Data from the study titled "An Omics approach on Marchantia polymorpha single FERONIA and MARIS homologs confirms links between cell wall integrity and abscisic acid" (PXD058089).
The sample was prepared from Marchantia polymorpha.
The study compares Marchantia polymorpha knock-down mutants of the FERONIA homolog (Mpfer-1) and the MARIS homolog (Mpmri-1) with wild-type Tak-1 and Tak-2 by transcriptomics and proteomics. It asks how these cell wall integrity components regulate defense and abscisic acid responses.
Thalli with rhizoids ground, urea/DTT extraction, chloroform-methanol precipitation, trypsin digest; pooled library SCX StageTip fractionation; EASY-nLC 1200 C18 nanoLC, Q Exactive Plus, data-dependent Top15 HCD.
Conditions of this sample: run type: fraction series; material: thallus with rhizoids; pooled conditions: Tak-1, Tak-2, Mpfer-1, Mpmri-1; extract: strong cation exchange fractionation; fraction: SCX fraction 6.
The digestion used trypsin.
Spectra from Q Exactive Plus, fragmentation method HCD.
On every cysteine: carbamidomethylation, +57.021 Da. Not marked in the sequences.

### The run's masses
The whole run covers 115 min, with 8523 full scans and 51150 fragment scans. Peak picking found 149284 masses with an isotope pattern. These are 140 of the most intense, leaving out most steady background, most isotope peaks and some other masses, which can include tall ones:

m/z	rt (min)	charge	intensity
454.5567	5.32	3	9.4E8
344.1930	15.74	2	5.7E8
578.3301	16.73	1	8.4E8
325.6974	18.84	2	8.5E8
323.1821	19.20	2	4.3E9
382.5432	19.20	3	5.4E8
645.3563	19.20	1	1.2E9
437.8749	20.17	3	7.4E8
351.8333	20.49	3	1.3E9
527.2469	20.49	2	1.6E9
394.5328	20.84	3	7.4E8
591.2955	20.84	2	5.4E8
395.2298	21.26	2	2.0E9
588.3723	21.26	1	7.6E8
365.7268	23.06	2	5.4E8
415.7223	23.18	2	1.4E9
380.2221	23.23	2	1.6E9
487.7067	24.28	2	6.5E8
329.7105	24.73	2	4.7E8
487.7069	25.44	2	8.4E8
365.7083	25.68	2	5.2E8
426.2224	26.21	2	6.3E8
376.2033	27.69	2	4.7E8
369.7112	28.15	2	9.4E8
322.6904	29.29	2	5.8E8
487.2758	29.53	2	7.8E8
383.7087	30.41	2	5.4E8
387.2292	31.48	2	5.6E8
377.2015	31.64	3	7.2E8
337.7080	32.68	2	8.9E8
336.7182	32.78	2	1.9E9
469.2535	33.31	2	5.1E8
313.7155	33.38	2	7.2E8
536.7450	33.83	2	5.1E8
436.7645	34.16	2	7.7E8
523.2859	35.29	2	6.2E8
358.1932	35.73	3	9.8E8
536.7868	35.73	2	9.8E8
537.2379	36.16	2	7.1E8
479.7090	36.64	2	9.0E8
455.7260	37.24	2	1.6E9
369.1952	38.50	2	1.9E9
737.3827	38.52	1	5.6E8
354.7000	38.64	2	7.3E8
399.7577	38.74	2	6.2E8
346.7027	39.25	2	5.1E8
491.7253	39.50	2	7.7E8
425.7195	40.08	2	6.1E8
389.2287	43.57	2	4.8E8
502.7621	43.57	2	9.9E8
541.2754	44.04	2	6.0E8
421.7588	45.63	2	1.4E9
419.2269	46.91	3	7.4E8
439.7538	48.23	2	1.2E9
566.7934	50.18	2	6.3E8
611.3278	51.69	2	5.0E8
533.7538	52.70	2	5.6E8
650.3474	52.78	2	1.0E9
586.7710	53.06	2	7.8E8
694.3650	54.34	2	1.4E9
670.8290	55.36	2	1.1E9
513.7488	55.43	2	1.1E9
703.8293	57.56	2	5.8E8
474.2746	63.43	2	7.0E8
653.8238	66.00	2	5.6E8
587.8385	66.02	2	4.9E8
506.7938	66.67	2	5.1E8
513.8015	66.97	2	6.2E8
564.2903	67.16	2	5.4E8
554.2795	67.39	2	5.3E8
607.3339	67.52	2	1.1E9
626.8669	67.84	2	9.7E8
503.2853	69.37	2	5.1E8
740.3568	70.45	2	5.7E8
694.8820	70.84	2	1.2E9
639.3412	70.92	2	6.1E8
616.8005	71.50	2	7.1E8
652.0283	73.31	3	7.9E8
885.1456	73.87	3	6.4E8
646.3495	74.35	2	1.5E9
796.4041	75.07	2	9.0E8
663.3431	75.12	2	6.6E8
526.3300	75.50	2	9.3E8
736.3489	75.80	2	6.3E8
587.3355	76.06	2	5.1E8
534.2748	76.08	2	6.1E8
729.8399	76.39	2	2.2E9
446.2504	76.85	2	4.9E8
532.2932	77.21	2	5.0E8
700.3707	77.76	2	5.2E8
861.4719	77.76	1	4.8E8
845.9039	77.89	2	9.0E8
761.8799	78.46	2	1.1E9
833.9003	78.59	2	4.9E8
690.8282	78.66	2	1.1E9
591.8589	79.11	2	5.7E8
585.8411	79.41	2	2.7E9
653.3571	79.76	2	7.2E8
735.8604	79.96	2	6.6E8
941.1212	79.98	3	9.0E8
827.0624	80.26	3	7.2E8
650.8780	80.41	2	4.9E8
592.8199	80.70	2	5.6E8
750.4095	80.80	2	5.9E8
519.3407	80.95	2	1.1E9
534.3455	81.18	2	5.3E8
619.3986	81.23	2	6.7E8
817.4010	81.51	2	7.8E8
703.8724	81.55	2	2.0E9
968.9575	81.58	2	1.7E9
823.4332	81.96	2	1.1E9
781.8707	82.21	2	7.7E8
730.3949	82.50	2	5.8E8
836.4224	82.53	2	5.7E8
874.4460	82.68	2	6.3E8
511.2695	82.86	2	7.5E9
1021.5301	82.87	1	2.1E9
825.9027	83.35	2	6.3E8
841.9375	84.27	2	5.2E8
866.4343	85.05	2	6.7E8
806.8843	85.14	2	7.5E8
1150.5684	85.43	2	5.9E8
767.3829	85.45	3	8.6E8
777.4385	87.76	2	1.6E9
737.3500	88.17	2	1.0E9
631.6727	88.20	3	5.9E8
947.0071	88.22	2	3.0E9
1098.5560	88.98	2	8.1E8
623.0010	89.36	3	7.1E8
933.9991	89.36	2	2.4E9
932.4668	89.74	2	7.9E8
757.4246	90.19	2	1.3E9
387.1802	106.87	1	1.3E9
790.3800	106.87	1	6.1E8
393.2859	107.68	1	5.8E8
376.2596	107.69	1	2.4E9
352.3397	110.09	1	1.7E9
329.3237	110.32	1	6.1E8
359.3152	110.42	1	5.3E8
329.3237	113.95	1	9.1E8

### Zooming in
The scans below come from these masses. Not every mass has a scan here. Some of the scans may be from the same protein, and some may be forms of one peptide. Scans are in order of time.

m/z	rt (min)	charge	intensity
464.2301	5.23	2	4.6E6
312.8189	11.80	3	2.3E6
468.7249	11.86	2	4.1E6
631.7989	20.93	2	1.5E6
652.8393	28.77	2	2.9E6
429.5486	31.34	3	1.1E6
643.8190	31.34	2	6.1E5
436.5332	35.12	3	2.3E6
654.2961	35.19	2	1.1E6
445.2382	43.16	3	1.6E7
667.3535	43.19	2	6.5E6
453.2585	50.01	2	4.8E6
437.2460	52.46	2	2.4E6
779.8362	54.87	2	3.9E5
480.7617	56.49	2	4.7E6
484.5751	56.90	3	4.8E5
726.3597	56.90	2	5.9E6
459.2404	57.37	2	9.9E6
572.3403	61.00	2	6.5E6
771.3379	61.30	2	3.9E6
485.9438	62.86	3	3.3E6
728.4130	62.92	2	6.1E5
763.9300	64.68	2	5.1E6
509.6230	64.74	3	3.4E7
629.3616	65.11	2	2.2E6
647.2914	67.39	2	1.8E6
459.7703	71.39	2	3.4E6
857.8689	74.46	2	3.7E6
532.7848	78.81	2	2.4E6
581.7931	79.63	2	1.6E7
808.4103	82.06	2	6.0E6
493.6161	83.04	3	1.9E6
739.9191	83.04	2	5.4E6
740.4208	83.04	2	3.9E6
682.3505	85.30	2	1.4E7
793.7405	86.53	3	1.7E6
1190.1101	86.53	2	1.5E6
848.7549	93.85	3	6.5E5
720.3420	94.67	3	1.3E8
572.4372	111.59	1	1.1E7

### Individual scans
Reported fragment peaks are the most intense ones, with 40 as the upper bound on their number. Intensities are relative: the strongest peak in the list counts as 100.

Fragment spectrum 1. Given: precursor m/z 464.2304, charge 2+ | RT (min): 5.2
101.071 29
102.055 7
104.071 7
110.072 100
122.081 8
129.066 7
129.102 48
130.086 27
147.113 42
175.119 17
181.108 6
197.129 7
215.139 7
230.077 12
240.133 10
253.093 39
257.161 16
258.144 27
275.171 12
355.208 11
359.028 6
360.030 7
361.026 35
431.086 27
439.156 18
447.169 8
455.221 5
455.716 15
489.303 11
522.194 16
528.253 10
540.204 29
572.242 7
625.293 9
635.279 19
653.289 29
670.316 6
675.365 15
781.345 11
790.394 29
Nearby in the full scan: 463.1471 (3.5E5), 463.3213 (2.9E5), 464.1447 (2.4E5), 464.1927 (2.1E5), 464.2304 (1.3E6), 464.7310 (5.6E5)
Assignment: HDADTLQK
Posterior probability: 0.99
Competing matches: n/a
Source protein: non-specific serine/threonine protein kinase (Mp_7g18010, A0AAF6C0Y3)
Marked peaks:
101.071 → immonium Q
110.072 → immonium H
129.102 → y1-H2O
130.086 → y1-NH3
147.113 → y1
197.129 → int(TL-H2O)
215.139 → int(TL)
253.093 → b2
257.161 → y2-H2O
258.144 → y2-NH3
275.171 → y2
439.156 → b4
455.221 → prec-H2O^2
455.716 → prec-NH3^2
489.303 → y4
522.194 → b5-H2O
540.204 → b5
625.293 → a6
635.279 → b6-H2O
653.289 → b6
675.365 → y6
781.345 → b7
790.394 → y7

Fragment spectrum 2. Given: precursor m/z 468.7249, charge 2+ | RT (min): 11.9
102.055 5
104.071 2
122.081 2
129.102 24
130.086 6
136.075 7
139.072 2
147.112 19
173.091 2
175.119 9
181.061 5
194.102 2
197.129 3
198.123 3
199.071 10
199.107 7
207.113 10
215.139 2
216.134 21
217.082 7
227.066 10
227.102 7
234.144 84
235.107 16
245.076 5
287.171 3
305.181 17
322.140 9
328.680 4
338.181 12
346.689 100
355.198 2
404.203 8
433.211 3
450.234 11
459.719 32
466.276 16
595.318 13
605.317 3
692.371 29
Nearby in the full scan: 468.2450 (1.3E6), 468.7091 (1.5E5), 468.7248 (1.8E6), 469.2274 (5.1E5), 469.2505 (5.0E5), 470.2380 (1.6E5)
Assignment: EDPEKYR
Posterior probability: 0.99
Competing matches: n/a
Source protein: Uncharacterized protein (AXG93_2912s1050, A0A176WIU7)
Marked peaks:
102.055 → a1
136.075 → immonium Y
175.119 → y1
199.107 → int(PE-CO)
217.082 → a2
227.066 → b2-H2O
227.102 → int(PE)
245.076 → b2
338.181 → y2
346.689 → y5^2
355.198 → int(PEK)
404.203 → y6^2
459.719 → prec-H2O^2
466.276 → y3
595.318 → y4
692.371 → y5

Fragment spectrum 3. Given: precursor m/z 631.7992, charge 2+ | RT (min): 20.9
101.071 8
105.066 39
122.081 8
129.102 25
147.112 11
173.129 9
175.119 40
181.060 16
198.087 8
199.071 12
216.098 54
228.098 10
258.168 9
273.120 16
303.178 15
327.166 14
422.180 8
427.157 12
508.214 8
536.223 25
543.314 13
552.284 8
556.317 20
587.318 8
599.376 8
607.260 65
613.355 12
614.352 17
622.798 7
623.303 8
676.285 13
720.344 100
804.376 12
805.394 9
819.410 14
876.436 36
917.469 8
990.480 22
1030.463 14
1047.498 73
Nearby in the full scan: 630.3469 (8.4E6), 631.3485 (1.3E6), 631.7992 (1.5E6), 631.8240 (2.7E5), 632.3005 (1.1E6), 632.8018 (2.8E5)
Assignment: SQGNGVIANSCR
Posterior probability: 0.99
Competing matches: n/a
Source protein: 4-alpha-glucanotransferase (AXG93_1175s1080, A0A176VMC8)
Marked peaks:
101.071 → immonium Q
175.119 → y1
198.087 → b2-H2O
199.071 → b2-NH3
216.098 → b2
273.120 → b3
422.180 → y3
427.157 → b5-NH3
536.223 → y4
607.260 → y5
622.798 → prec-H2O^2
623.303 → prec-H2O^2+i
720.344 → y6
819.410 → y7
876.436 → y8
990.480 → y9
1030.463 → y10-NH3
1047.498 → y10

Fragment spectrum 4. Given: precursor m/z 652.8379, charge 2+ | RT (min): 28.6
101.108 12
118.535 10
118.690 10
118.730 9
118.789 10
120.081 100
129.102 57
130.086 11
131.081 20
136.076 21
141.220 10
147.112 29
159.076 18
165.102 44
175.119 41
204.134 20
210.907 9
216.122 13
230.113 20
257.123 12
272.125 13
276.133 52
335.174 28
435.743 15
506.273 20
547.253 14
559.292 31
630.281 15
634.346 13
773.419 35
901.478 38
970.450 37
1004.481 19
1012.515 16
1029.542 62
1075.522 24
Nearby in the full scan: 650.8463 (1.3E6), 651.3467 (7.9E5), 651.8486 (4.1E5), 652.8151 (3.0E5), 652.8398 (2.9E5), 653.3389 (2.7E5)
Assignment: FQQQTLQQQR
Posterior probability: 0.99
Competing matches: n/a
Source protein: non-specific serine/threonine protein kinase (AXG93_4085s1070, A0A176WKD5)
Marked peaks:
120.081 → immonium F
175.119 → y1
230.113 → int(QT)
257.123 → int(QQ)
276.133 → b2
506.273 → y8-H2O^2
559.292 → y4
773.419 → y6
901.478 → y7
1012.515 → y8-NH3
1029.542 → y8

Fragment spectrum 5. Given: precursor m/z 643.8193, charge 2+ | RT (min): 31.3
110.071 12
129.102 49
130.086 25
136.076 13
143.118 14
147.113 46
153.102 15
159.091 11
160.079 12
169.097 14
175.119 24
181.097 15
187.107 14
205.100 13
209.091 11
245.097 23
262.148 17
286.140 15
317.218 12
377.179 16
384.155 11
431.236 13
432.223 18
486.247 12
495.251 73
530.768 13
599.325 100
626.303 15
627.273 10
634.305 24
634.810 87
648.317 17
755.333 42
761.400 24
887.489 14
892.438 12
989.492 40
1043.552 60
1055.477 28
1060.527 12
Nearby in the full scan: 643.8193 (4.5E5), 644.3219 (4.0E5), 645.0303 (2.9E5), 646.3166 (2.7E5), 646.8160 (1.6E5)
Assignment: EPAPMLEDKEK
Posterior probability: 0.99
Competing matches: n/a
Source protein: non-specific serine/threonine protein kinase (Mp_7g18010, A0AAF6C0Y3)
Marked peaks:
129.102 → y1-H2O
130.086 → y1-NH3
147.113 → y1
209.091 → b2-H2O
377.179 → b4-H2O
486.247 → y8-H2O^2
495.251 → y8^2
530.768 → y9^2
634.810 → prec-H2O^2
648.317 → y5
761.400 → y6
892.438 → y7
989.492 → y8
1060.527 → y9

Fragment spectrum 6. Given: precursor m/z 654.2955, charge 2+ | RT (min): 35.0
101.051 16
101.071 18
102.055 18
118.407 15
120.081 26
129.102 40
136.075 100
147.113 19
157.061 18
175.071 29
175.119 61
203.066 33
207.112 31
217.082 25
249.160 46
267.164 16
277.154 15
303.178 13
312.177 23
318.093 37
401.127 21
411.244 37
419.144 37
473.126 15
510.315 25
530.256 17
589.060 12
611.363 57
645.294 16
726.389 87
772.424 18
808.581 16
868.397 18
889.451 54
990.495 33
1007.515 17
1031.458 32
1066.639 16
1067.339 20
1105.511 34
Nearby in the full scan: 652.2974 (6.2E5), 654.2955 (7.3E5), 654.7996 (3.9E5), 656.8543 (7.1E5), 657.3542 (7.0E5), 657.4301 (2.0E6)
Assignment: SDDTYDTVVHR
Posterior probability: 0.99
Competing matches: n/a
Source protein: non-specific serine/threonine protein kinase (Mp_7g18010, A0AAF6C0Y3)
Marked peaks:
136.075 → immonium Y
175.071 → a2
175.119 → y1
203.066 → b2
217.082 → int(DT)
312.177 → y2
318.093 → b3
401.127 → b4-H2O
411.244 → y3
419.144 → b4
510.315 → y4
611.363 → y5
645.294 → prec-H2O^2
726.389 → y6
889.451 → y7
990.495 → y8

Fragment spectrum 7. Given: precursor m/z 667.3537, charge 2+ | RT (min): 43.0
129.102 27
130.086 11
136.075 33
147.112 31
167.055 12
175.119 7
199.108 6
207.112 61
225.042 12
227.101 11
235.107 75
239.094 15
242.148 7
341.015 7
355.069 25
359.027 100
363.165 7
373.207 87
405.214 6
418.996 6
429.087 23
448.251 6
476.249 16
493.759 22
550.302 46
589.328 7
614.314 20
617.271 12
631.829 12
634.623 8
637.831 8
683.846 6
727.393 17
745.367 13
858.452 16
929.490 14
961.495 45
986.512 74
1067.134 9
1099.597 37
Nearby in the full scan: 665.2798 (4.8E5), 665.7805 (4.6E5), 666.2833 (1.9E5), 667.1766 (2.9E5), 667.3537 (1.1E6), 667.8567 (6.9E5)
Assignment: AYIGALKEDPEK
Posterior probability: 0.99
Competing matches: n/a
Source protein: Uncharacterized protein (AXG93_2912s1050, A0A176WIU7)
Marked peaks:
129.102 → y1-H2O
130.086 → y1-NH3
136.075 → immonium Y
147.112 → y1
199.108 → int(PE-CO)
207.112 → a2
227.101 → int(PE)
235.107 → b2
242.148 → int(IGA)
373.207 → y3
405.214 → b4
448.251 → a5
476.249 → b5
493.759 → y9^2
550.302 → y10^2
589.328 → b6
617.271 → y5
631.829 → y11^2
745.367 → y6
858.452 → y7
929.490 → y8
961.495 → b9
986.512 → y9
1099.597 → y10

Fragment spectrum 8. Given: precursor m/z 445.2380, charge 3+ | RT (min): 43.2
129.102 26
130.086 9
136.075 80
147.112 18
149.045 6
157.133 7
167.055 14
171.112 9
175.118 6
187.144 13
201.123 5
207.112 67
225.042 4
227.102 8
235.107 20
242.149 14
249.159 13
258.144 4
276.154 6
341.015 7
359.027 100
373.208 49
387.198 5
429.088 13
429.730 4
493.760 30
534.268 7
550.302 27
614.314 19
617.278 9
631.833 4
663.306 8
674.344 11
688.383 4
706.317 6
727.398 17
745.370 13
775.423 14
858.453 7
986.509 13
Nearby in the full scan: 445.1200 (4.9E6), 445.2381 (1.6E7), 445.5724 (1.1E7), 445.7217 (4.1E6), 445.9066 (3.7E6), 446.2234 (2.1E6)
Same neutral mass as scan 7, in a different charge state and at about the same time. The peaks in common include scan 7's y3, y5, y6, y7, y9, y9^2, y10^2 and y11^2.
Assignment: AYIGALKEDPEK
Posterior probability: 0.99
Competing matches: n/a
Source protein: Uncharacterized protein (AXG93_2912s1050, A0A176WIU7)
Marked peaks:
129.102 → y1-H2O
130.086 → y1-NH3
136.075 → immonium Y
147.112 → y1
171.112 → int(IG)
207.112 → a2
227.102 → int(PE)
235.107 → b2
242.149 → int(IGA)
258.144 → y2-H2O
276.154 → y2
373.208 → y3
387.198 → b4-H2O
429.730 → y7^2
493.760 → y9^2
550.302 → y10^2
617.278 → y5
631.833 → y11^2
745.370 → y6
858.453 → y7
986.509 → y9

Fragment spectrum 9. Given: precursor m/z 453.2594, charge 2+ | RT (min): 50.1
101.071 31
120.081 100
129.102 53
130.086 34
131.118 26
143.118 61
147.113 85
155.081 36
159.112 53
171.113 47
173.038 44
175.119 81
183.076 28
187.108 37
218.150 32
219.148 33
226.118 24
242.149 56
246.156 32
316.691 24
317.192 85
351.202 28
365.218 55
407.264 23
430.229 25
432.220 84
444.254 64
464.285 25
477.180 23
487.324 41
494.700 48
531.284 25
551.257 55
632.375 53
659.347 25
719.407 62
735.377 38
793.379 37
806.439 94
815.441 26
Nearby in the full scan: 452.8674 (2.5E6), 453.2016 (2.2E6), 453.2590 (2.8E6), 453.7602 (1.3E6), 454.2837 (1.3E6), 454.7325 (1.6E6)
Assignment: VSSPQLFK
Posterior probability: 0.90
Competing matches: n/a
Source protein: phosphomevalonate kinase (MARPO_0108s0066, A0A2R6WCY0)
Marked peaks:
101.071 → immonium Q
120.081 → immonium F
129.102 → y1-H2O
130.086 → y1-NH3
147.113 → y1
159.112 → a2
187.108 → b2
316.691 → y5^2
351.202 → y6-H2O^2
407.264 → y3
444.254 → prec-H2O^2
632.375 → y5
719.407 → y6
806.439 → y7

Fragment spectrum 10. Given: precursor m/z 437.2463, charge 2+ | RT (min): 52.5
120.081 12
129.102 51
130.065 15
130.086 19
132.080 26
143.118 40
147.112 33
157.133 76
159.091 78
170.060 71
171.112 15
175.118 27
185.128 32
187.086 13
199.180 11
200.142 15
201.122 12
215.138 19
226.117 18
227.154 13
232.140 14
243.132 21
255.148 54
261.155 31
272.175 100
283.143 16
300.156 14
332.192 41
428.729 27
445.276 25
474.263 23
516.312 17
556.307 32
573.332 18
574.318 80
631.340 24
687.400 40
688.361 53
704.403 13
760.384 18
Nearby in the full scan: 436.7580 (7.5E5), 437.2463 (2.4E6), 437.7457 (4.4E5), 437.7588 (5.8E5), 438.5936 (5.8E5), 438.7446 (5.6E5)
Assignment: WIEIANK
Posterior probability: 0.99
Competing matches: n/a
Source protein: 4-alpha-glucanotransferase (AXG93_1175s1080, A0A176VMC8)
Marked peaks:
129.102 → y1-H2O
130.086 → y1-NH3
147.112 → y1
157.133 → int(IA-CO)
159.091 → immonium W
185.128 → int(IA)
215.138 → int(IE-CO)
243.132 → int(IE)
261.155 → y2
272.175 → a2
332.192 → y3
428.729 → prec-NH3^2
445.276 → y4
556.307 → y5-H2O
574.318 → y5
687.400 → y6

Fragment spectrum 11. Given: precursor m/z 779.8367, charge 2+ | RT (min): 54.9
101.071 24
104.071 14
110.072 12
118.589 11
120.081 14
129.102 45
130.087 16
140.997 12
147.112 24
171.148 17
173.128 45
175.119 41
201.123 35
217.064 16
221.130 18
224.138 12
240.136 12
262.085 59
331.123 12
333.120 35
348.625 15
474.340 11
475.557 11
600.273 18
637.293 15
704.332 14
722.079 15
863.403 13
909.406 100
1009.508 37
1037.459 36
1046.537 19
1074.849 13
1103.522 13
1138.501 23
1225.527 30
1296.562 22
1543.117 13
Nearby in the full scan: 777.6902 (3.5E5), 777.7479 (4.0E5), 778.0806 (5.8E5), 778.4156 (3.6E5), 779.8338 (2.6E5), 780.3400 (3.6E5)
Assignment: M[+15.9949]NASTGAPPDYFDR picked at isotope +1
Posterior probability: 0.99
Competing matches: n/a
Source protein: 4-alpha-glucanotransferase (AXG93_1175s1080, A0A176VMC8)
Marked peaks:
120.081 → immonium F
175.119 → y1
262.085 → b2
333.120 → b3
600.273 → y4
909.406 → y7
1037.459 → y9
1138.501 → y10
1225.527 → y11
1296.562 → y12

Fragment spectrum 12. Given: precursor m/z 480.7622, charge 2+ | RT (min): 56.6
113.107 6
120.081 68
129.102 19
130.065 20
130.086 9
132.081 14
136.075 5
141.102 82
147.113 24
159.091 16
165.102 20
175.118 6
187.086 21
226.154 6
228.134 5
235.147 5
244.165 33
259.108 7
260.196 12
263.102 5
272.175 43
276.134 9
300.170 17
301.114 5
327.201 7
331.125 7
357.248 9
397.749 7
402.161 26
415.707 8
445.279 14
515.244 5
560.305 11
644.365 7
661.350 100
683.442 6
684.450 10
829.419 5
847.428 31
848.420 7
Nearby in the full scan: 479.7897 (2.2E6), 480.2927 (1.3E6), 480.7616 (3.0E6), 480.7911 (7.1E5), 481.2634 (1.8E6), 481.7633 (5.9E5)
Assignment: LWTDNALK
Posterior probability: 0.99
Competing matches: n/a
Source protein: 4-alpha-glucanotransferase (AXG93_1175s1080, A0A176VMC8)
Marked peaks:
129.102 → y1-H2O
130.086 → y1-NH3
147.113 → y1
159.091 → immonium W
260.196 → y2
272.175 → a2
300.170 → b2
301.114 → int(DNA)
331.125 → int(TDN)
402.161 → int(TDNA)
415.707 → y7-NH3^2
445.279 → y4
560.305 → y5
661.350 → y6
829.419 → y7-H2O
847.428 → y7

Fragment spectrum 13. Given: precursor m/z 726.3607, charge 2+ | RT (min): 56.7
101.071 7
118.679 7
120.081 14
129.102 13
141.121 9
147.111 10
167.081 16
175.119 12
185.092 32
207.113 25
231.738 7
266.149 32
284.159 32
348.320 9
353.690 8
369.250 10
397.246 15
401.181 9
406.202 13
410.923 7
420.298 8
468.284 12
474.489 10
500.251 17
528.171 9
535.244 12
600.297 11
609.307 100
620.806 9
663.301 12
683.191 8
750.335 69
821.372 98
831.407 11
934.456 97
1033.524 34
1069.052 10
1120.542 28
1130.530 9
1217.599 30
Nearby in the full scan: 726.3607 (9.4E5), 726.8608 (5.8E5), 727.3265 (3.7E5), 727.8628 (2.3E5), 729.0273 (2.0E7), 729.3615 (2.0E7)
Assignment: FSPSVLASQEGSSR
Posterior probability: 0.99
Competing matches: n/a
Source protein: phosphomevalonate kinase (MARPO_0108s0066, A0A2R6WCY0)
Marked peaks:
101.071 → immonium Q
120.081 → immonium F
167.081 → int(SP-H2O)
175.119 → y1
185.092 → int(SP)
207.113 → a2
266.149 → int(PSV-H2O)
284.159 → int(PSV)
401.181 → b4-H2O
406.202 → y4
500.251 → b5-H2O
535.244 → y5
600.297 → y12-H2O^2
609.307 → y12^2
663.301 → y6
750.335 → y7
821.372 → y8
934.456 → y9
1033.524 → y10
1217.599 → y12

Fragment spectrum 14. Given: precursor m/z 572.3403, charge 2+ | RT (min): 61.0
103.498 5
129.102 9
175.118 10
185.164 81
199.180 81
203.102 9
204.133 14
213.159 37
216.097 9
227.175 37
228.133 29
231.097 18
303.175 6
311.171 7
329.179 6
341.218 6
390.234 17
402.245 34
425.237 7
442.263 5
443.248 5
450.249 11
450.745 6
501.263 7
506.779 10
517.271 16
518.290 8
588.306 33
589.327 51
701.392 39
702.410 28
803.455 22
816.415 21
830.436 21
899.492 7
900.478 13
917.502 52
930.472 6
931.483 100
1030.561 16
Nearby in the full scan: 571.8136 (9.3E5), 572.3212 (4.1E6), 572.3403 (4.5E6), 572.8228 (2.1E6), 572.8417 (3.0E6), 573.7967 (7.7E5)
Assignment: LLNTLAQSVGK
Posterior probability: 0.99
Competing matches: n/a
Source protein: phosphomevalonate kinase (MARPO_0108s0066, A0A2R6WCY0)
Marked peaks:
129.102 → y1-H2O
199.180 → a2
204.133 → y2
216.097 → int(NT)
227.175 → b2
228.133 → int(LN)
311.171 → int(LNT-H2O)
329.179 → int(LNT)
341.218 → b3
390.234 → y4
425.237 → b4-NH3
442.263 → b4
450.249 → y9-H2O^2
450.745 → y9-NH3^2
501.263 → y5-NH3
518.290 → y5
589.327 → y6
702.410 → y7
803.455 → y8
899.492 → y9-H2O
900.478 → y9-NH3
917.502 → y9
Another precursor seems to contribute: IVTELADVGAR, charge 2, m/z 572.32; its peaks: y1 175.118, b2 213.159, y3 303.175, y4 402.245, b4 443.248, y5 517.271, y6 588.306, y7 701.392, y8 830.436, y9 931.483

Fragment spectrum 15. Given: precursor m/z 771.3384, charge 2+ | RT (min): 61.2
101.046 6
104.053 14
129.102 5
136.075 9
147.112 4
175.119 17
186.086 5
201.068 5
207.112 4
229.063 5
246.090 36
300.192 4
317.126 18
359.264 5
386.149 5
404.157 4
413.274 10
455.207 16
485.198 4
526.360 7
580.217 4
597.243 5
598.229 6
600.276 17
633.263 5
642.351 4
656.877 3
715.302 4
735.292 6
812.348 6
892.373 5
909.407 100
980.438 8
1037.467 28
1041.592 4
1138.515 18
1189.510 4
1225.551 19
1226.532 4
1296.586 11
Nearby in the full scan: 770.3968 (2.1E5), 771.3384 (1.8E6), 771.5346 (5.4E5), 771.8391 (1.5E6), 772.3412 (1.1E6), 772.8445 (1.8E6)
Assignment: MNASTGAPPDYFDR
Posterior probability: 0.99
Competing matches: n/a
Source protein: 4-alpha-glucanotransferase (AXG93_1175s1080, A0A176VMC8)
Marked peaks:
104.053 → immonium M
136.075 → immonium Y
175.119 → y1
186.086 → int(NA)
229.063 → b2-NH3
246.090 → b2
317.126 → b3
386.149 → b4-H2O
404.157 → b4
455.207 → y7^2
600.276 → y4
633.263 → b7
715.302 → y5
735.292 → int(PPDYFD)
812.348 → y6
892.373 → y7-NH3
909.407 → y7
980.438 → y8
1037.467 → y9
1138.515 → y10
1225.551 → y11
1296.586 → y12

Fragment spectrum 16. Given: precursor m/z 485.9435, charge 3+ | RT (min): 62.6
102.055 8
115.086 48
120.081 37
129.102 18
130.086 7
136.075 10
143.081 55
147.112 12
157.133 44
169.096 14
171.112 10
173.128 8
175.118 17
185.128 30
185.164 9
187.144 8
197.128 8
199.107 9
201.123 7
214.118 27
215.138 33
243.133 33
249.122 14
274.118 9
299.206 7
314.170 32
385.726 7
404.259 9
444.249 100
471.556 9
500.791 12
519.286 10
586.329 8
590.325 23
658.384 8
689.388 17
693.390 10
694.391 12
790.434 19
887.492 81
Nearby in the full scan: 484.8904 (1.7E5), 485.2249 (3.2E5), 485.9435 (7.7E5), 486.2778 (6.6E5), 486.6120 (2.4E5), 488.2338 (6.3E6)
Assignment: AAAIEIPTVADTKR
Posterior probability: 0.99
Competing matches: n/a
Source protein: Uncharacterized protein (AXG93_2912s1050, A0A176WIU7)
Marked peaks:
102.055 → immonium E
115.086 → a2
143.081 → b2
157.133 → int(AI-CO)
171.112 → int(VA)
173.128 → int(TV-CO)
175.118 → y1
185.128 → int(AI)
199.107 → int(PT)
201.123 → int(TV)
214.118 → b3
215.138 → int(IE-CO)
243.133 → int(IE)
314.170 → int(AIE)
404.259 → y3
444.249 → y8^2
500.791 → y9^2
519.286 → y4
590.325 → y5
689.388 → y6
790.434 → y7
887.492 → y8

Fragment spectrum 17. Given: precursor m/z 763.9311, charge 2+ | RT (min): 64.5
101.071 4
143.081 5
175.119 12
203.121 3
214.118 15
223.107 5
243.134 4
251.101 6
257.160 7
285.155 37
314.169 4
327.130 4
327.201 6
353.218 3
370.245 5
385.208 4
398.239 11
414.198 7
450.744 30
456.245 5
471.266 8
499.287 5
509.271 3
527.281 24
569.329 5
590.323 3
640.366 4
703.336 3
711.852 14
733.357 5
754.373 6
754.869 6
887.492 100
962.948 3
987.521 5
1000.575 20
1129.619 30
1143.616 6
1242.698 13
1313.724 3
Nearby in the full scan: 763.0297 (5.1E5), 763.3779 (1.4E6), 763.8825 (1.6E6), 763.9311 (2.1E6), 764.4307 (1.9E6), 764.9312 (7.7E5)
Against scan 16, the neutral mass is about 71.04 Da heavier. The peaks in common include that scan's b2, b3, y1, y5 and y8.
Assignment: AAAAIEIPTVADTKR
Posterior probability: 0.99
Competing matches: n/a
Source protein: Uncharacterized protein (AXG93_2912s1050, A0A176WIU7)
Marked peaks:
143.081 → b2
175.119 → y1
214.118 → b3
243.134 → int(IE)
257.160 → a4
285.155 → b4
314.169 → int(AIE)
327.201 → int(AAAI)
370.245 → a5
385.208 → int(AAIE)
398.239 → b5
499.287 → a6
509.271 → b6-H2O
527.281 → b6
590.323 → y5
640.366 → b7
887.492 → y8
1000.575 → y9
1129.619 → y10
1242.698 → y11

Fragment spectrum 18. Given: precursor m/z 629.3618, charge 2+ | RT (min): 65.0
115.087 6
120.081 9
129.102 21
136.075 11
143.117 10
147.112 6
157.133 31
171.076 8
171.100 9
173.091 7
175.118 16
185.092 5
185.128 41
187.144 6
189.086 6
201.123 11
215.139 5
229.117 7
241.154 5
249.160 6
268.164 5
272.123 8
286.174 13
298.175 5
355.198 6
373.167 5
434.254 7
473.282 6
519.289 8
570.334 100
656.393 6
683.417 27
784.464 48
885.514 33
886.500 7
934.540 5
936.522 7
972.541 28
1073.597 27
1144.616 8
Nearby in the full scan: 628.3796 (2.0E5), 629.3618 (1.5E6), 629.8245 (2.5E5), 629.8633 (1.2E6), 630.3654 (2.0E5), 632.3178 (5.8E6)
Assignment: LATSTTLPNLAR
Posterior probability: 0.99
Competing matches: n/a
Source protein: non-specific serine/threonine protein kinase (Mp_7g18010, A0AAF6C0Y3)
Marked peaks:
157.133 → a2
171.076 → int(TS-H2O)
173.091 → int(AT)
175.118 → y1
185.128 → b2
187.144 → int(TL-CO)
189.086 → int(TS)
215.139 → int(TL)
268.164 → b3-H2O
286.174 → b3
355.198 → b4-H2O
434.254 → y8-H2O^2
473.282 → y4
570.334 → y5
683.417 → y6
784.464 → y7
885.514 → y8
972.541 → y9
1073.597 → y10
1144.616 → y11

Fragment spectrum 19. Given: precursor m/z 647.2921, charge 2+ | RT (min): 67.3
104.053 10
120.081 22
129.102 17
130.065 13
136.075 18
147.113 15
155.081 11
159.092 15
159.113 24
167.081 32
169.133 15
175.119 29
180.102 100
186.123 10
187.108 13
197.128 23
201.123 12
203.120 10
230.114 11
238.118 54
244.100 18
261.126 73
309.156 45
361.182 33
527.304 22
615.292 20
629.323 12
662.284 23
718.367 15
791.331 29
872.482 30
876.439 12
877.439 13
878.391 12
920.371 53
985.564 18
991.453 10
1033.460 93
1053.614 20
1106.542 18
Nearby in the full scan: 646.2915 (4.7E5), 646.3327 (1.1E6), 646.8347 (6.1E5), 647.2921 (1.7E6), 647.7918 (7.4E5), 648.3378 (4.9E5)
Assignment: LM[+15.9949]IEEWDGER
Posterior probability: 0.99
Competing matches: n/a
Source protein: phosphomevalonate kinase (MARPO_0108s0066, A0A2R6WCY0)
Marked peaks:
104.053 → immonium M
159.092 → immonium W
175.119 → y1
197.128 → b2-CH4SO
261.126 → b2
361.182 → y3
615.292 → prec-CH4SO^2
662.284 → y5
791.331 → y6
920.371 → y7
1033.460 → y8

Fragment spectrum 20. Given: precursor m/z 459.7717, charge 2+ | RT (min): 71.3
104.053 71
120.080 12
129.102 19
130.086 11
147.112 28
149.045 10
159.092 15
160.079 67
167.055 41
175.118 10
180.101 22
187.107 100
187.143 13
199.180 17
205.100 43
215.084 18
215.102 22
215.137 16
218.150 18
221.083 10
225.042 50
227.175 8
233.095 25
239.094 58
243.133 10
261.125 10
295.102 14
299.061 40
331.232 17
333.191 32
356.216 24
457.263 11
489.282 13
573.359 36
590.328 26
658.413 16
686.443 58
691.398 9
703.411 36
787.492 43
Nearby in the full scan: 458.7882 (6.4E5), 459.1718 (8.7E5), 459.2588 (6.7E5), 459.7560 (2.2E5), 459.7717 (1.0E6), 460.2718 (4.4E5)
Assignment: MTLIEIAK
Posterior probability: 0.90
Competing matches: n/a
Source protein: Small ribosomal subunit protein uS3c (rps3, P06356)
Marked peaks:
104.053 → immonium M
129.102 → y1-H2O
130.086 → y1-NH3
147.112 → y1
205.100 → a2
215.084 → b2-H2O
218.150 → y2
233.095 → b2
331.232 → y3
356.216 → int(LIE)
457.263 → int(TLIE)
573.359 → y5
686.443 → y6
787.492 → y7

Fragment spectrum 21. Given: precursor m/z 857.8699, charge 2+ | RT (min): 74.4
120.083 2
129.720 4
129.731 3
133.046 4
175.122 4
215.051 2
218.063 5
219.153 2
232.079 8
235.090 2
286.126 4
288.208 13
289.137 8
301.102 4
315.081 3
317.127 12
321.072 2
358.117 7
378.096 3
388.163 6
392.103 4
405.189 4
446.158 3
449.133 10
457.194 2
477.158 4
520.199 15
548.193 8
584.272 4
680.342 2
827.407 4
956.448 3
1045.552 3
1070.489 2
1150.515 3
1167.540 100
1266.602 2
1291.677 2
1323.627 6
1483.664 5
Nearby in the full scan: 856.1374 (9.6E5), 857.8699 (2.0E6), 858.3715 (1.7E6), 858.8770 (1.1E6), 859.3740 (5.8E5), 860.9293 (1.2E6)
Assignment: ACCGVPNEFNYDLR
Posterior probability: 0.99
Competing matches: n/a
Source protein: GDSL esterase/lipase (AXG93_3891s1050, A0A176WNY5)
Marked peaks:
120.083 → immonium F
175.122 → y1
232.079 → b2
288.208 → y2
317.127 → int(CGV)
392.103 → b3
449.133 → b4
477.158 → int(CCGV)
520.199 → a5
548.193 → b5
584.272 → y9^2
680.342 → y5
827.407 → y6
956.448 → y7
1070.489 → y8
1150.515 → y9-NH3
1167.540 → y9
1266.602 → y10
1323.627 → y11
1483.664 → y12

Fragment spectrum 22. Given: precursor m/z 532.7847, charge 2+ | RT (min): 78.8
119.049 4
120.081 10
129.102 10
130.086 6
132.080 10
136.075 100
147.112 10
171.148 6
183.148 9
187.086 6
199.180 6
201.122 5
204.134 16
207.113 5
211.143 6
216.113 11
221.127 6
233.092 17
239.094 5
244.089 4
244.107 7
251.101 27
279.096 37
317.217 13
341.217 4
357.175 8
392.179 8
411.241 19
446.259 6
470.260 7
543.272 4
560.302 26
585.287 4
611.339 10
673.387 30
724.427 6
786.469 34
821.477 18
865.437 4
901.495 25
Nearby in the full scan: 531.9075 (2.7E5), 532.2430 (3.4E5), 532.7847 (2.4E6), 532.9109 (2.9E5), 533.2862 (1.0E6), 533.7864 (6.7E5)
Assignment: YDLLNELGK
Posterior probability: 0.99
Competing matches: n/a
Source protein: non-specific serine/threonine protein kinase (Mp_7g18010, A0AAF6C0Y3)
Marked peaks:
129.102 → y1-H2O
130.086 → y1-NH3
136.075 → immonium Y
147.112 → y1
204.134 → y2
251.101 → a2
279.096 → b2
317.217 → y3
341.217 → int(LLN)
357.175 → int(LNE)
392.179 → b3
446.259 → y4
470.260 → int(LLNE)
543.272 → y5-NH3
560.302 → y5
673.387 → y6
786.469 → y7
901.495 → y8

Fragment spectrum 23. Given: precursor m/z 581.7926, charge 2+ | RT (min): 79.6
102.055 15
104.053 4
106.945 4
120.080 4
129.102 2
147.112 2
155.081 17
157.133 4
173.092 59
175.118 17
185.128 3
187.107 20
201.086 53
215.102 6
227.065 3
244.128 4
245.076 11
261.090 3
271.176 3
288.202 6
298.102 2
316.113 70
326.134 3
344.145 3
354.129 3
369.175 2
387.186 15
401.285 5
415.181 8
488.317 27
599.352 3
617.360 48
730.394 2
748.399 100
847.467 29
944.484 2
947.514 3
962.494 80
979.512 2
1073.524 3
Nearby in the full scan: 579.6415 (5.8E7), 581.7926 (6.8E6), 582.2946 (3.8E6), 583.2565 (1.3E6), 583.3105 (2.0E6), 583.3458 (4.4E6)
Assignment: AEDVMESLLR
Posterior probability: 0.99
Competing matches: n/a
Source protein: C3H1-type domain-containing protein (AXG93_1278s1110, A0A176WS34)
Marked peaks:
102.055 → immonium E
104.053 → immonium M
173.092 → a2
175.118 → y1
187.107 → int(DV-CO)
201.086 → b2
215.102 → int(DV)
227.065 → int(ED-H2O)
245.076 → int(ED)
261.090 → int(ME)
271.176 → y2-NH3
288.202 → y2
298.102 → b3-H2O
316.113 → b3
326.134 → int(EDV-H2O)
344.145 → int(EDV)
387.186 → a4
401.285 → y3
415.181 → b4
488.317 → y4
599.352 → y5-H2O
617.360 → y5
730.394 → y6-H2O
748.399 → y6
847.467 → y7
944.484 → y8-H2O
962.494 → y8
1073.524 → y9-H2O

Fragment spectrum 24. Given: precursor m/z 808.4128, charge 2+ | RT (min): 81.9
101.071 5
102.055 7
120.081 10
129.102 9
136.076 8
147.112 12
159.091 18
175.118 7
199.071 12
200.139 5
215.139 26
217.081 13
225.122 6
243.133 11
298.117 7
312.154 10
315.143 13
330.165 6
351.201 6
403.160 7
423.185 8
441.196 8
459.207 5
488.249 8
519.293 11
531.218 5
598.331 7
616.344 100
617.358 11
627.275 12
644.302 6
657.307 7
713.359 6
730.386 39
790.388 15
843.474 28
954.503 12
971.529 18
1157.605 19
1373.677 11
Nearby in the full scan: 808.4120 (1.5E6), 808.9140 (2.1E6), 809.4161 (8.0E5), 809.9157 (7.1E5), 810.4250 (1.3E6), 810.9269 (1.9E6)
Assignment: ELSEWQINPPAGFK
Posterior probability: 0.99
Competing matches: n/a
Source protein: UBC core domain-containing protein (AXG93_4461s1330, A0A176WQQ3)
Marked peaks:
101.071 → immonium Q
102.055 → a1
120.081 → immonium F
129.102 → y1-H2O
147.112 → y1
159.091 → immonium W
199.071 → int(SE-H2O)
215.139 → a2
217.081 → int(SE)
225.122 → b2-H2O
243.133 → b2
312.154 → b3-H2O
315.143 → int(WQ)
330.165 → b3
351.201 → y3
403.160 → int(SEW)
441.196 → b4-H2O
459.207 → b4
519.293 → y5
531.218 → int(SEWQ)
616.344 → y6
627.275 → b5-H2O
713.359 → y7-NH3
730.386 → y7
843.474 → y8
954.503 → y9-NH3
971.529 → y9
1157.605 → y10
1373.677 → y12

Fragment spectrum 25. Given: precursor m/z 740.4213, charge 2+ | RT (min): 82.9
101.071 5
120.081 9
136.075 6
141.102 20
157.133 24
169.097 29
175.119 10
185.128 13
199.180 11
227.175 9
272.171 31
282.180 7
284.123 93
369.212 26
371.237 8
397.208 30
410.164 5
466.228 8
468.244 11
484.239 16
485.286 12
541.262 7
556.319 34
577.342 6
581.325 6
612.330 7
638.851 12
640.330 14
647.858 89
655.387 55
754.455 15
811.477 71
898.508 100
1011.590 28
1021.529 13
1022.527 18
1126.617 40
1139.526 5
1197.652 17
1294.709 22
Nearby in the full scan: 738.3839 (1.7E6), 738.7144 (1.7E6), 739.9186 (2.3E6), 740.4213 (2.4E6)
Assignment: ALPADLSGVVANVPR picked at isotope +1
Posterior probability: 0.99
Competing matches: n/a
Source protein: C3H1-type domain-containing protein (AXG93_1278s1110, A0A176WS34)
Marked peaks:
141.102 → int(PA-CO)
157.133 → a2
169.097 → int(PA)
175.119 → y1
185.128 → b2
272.171 → y2
282.180 → b3
284.123 → int(PAD)
371.237 → y3
397.208 → int(LPAD)
468.244 → b5
484.239 → int(PADLS)
485.286 → y4
541.262 → int(PADLSG)
556.319 → y5
581.325 → b6
638.851 → y13-H2O^2
647.858 → y13^2
655.387 → y6
754.455 → y7
811.477 → y8
898.508 → y9
1011.590 → y10
1126.617 → y11
1197.652 → y12
1294.709 → y13

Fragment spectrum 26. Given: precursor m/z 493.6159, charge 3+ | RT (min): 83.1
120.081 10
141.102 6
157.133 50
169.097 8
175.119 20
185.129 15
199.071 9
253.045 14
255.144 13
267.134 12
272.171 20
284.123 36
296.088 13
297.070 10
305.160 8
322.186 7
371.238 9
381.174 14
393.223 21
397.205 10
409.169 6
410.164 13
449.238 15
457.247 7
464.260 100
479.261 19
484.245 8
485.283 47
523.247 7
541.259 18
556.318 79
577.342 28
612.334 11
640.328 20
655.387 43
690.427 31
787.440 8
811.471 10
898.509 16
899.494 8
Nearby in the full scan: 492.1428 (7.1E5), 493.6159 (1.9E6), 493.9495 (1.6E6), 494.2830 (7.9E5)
Assignment: ALPADLSGVVANVPR
Posterior probability: 0.99
Competing matches: n/a
Source protein: C3H1-type domain-containing protein (AXG93_1278s1110, A0A176WS34)
Marked peaks:
141.102 → int(PA-CO)
157.133 → a2
169.097 → int(PA)
175.119 → y1
185.129 → b2
255.144 → y2-NH3
272.171 → y2
284.123 → int(PAD)
371.238 → y3
397.205 → int(LPAD)
485.283 → y4
541.259 → int(PADLSG)
556.318 → y5
655.387 → y6
811.471 → y8
898.509 → y9

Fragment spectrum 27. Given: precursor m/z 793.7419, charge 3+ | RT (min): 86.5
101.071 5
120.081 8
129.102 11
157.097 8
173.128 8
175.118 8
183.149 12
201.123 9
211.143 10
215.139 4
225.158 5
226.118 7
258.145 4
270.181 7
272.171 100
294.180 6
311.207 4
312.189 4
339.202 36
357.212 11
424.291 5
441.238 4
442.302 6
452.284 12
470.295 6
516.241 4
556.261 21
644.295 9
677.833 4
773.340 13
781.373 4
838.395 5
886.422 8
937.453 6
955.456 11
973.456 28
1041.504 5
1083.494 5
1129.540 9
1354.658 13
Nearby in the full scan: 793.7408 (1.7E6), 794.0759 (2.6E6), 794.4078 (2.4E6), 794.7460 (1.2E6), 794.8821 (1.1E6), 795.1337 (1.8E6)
Assignment: GVLSLPITEDPQGVSLEQEDPR
Posterior probability: 0.99
Competing matches: n/a
Source protein: phosphomevalonate kinase (MARPO_0108s0066, A0A2R6WCY0)
Marked peaks:
101.071 → immonium Q
129.102 → a2
157.097 → b2
173.128 → int(LS-CO)
175.118 → y1
183.149 → int(LP-CO)
201.123 → int(LS)
211.143 → int(LP)
215.139 → int(IT)
226.118 → int(PQ)
270.181 → b3
272.171 → y2
294.180 → int(PIT-H2O)
312.189 → int(PIT)
339.202 → b4-H2O
357.212 → b4
442.302 → a5
452.284 → b5-H2O
470.295 → b5
516.241 → y4
556.261 → int(PITED)
644.295 → y5
677.833 → y12^2
773.340 → y6
886.422 → y7
955.456 → y17^2
973.456 → y8
1129.540 → y10
1354.658 → y12

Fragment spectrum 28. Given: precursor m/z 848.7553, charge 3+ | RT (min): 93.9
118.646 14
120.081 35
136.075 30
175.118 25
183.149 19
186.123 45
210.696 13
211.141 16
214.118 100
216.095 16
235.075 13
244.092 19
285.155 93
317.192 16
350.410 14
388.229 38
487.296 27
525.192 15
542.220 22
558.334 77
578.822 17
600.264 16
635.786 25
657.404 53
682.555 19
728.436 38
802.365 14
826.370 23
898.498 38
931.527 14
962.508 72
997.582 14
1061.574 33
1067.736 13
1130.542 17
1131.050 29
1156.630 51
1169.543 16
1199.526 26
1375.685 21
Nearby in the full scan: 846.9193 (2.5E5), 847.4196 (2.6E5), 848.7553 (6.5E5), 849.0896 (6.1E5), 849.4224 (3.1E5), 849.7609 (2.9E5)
Assignment: NVAPSEGGNPFVENAVSM[+15.9949]AVAVAAAR
Posterior probability: 0.99
Competing matches: n/a
Source protein: phosphomevalonate kinase (MARPO_0108s0066, A0A2R6WCY0)
Marked peaks:
120.081 → immonium F
175.118 → y1
186.123 → a2
214.118 → b2
216.095 → int(EN-CO)
235.075 → int(SM[+15.9949])
244.092 → int(EN)
285.155 → b3
317.192 → y3
388.229 → y4
487.296 → y5
542.220 → int(PSEGGN)
558.334 → y6
657.404 → y7
728.436 → y8
826.370 → b9
962.508 → y10
997.582 → y11-CH4SO
1061.574 → y11
1130.542 → y23^2
1131.050 → y23^2+i
1169.543 → b12
1375.685 → y14

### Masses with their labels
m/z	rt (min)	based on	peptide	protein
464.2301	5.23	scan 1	HDADTLQK	non-specific serine/threonine protein kinase (A0AAF6C0Y3)
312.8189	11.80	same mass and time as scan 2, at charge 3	EDPEKYR	Uncharacterized protein (A0A176WIU7)
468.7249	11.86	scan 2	EDPEKYR	Uncharacterized protein (A0A176WIU7)
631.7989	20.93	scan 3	SQGNGVIANSCR	4-alpha-glucanotransferase (A0A176VMC8)
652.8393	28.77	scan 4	FQQQTLQQQR	non-specific serine/threonine protein kinase (A0A176WKD5)
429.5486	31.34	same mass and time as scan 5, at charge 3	EPAPMLEDKEK	non-specific serine/threonine protein kinase (A0AAF6C0Y3)
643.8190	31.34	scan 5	EPAPMLEDKEK	non-specific serine/threonine protein kinase (A0AAF6C0Y3)
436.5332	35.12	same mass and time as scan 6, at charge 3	SDDTYDTVVHR	non-specific serine/threonine protein kinase (A0AAF6C0Y3)
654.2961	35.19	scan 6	SDDTYDTVVHR	non-specific serine/threonine protein kinase (A0AAF6C0Y3)
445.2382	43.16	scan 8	AYIGALKEDPEK	Uncharacterized protein (A0A176WIU7)
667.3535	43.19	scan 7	AYIGALKEDPEK	Uncharacterized protein (A0A176WIU7)
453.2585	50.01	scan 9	VSSPQLFK	phosphomevalonate kinase (A0A2R6WCY0)
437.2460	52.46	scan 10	WIEIANK	4-alpha-glucanotransferase (A0A176VMC8)
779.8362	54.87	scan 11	M[+15.9949]NASTGAPPDYFDR picked at isotope +1	4-alpha-glucanotransferase (A0A176VMC8)
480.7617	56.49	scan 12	LWTDNALK	4-alpha-glucanotransferase (A0A176VMC8)
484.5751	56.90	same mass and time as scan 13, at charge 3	FSPSVLASQEGSSR	phosphomevalonate kinase (A0A2R6WCY0)
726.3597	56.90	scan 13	FSPSVLASQEGSSR	phosphomevalonate kinase (A0A2R6WCY0)
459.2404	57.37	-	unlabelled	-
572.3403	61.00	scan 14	LLNTLAQSVGK	phosphomevalonate kinase (A0A2R6WCY0)
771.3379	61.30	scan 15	MNASTGAPPDYFDR	4-alpha-glucanotransferase (A0A176VMC8)
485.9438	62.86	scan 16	AAAIEIPTVADTKR	Uncharacterized protein (A0A176WIU7)
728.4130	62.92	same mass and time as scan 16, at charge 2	AAAIEIPTVADTKR	Uncharacterized protein (A0A176WIU7)
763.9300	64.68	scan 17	AAAAIEIPTVADTKR	Uncharacterized protein (A0A176WIU7)
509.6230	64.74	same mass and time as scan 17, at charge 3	AAAAIEIPTVADTKR	Uncharacterized protein (A0A176WIU7)
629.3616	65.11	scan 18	LATSTTLPNLAR	non-specific serine/threonine protein kinase (A0AAF6C0Y3)
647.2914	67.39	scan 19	LM[+15.9949]IEEWDGER	phosphomevalonate kinase (A0A2R6WCY0)
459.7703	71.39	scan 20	MTLIEIAK	rps3
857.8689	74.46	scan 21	ACCGVPNEFNYDLR	GDSL esterase/lipase (A0A176WNY5)
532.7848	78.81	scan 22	YDLLNELGK	non-specific serine/threonine protein kinase (A0AAF6C0Y3)
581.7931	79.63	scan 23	AEDVMESLLR	C3H1-type domain-containing protein (A0A176WS34)
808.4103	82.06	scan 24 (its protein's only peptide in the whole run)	ELSEWQINPPAGFK	UBC core domain-containing protein (A0A176WQQ3) (rests on one peptide)
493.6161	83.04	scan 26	ALPADLSGVVANVPR	C3H1-type domain-containing protein (A0A176WS34)
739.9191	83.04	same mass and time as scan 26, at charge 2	ALPADLSGVVANVPR	C3H1-type domain-containing protein (A0A176WS34)
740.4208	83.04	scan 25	ALPADLSGVVANVPR picked at isotope +1	C3H1-type domain-containing protein (A0A176WS34)
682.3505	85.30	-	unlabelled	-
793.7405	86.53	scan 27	GVLSLPITEDPQGVSLEQEDPR	phosphomevalonate kinase (A0A2R6WCY0)
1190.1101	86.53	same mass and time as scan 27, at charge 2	GVLSLPITEDPQGVSLEQEDPR	phosphomevalonate kinase (A0A2R6WCY0)
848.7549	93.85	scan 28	NVAPSEGGNPFVENAVSM[+15.9949]AVAVAAAR	phosphomevalonate kinase (A0A2R6WCY0)
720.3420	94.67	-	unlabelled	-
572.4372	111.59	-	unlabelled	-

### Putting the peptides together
- Scans 1, 5, 6, 18 and 22: 5 peptides of non-specific serine/threonine protein kinase (Mp_7g18010, A0AAF6C0Y3). These scans cover residues 36-46, 112-120, 324-334, 433-440 and 659-670 of its 709 residues.
- Scans 2, 7, 8, 16 and 17: 4 peptides of Uncharacterized protein (AXG93_2912s1050, A0A176WIU7). These scans cover residues 69-83 and 150-163 of its 299 residues.
- Scans 3, 10, 11, 12 and 15: 4 peptides of 4-alpha-glucanotransferase (AXG93_1175s1080, A0A176VMC8). These scans cover residues 517-530, 633-639, 743-750 and 967-978 of its 1003 residues.
- Scans 9, 13, 14, 19, 27 and 28: 6 peptides of phosphomevalonate kinase (MARPO_0108s0066, A0A2R6WCY0). These scans cover residues 60-67, 82-107, 262-275, 285-294, 355-365 and 477-498 of its 512 residues.
- Scans 23, 25 and 26: 2 peptides of C3H1-type domain-containing protein (AXG93_1278s1110, A0A176WS34). These scans cover residues 78-92 and 632-641 of its 783 residues.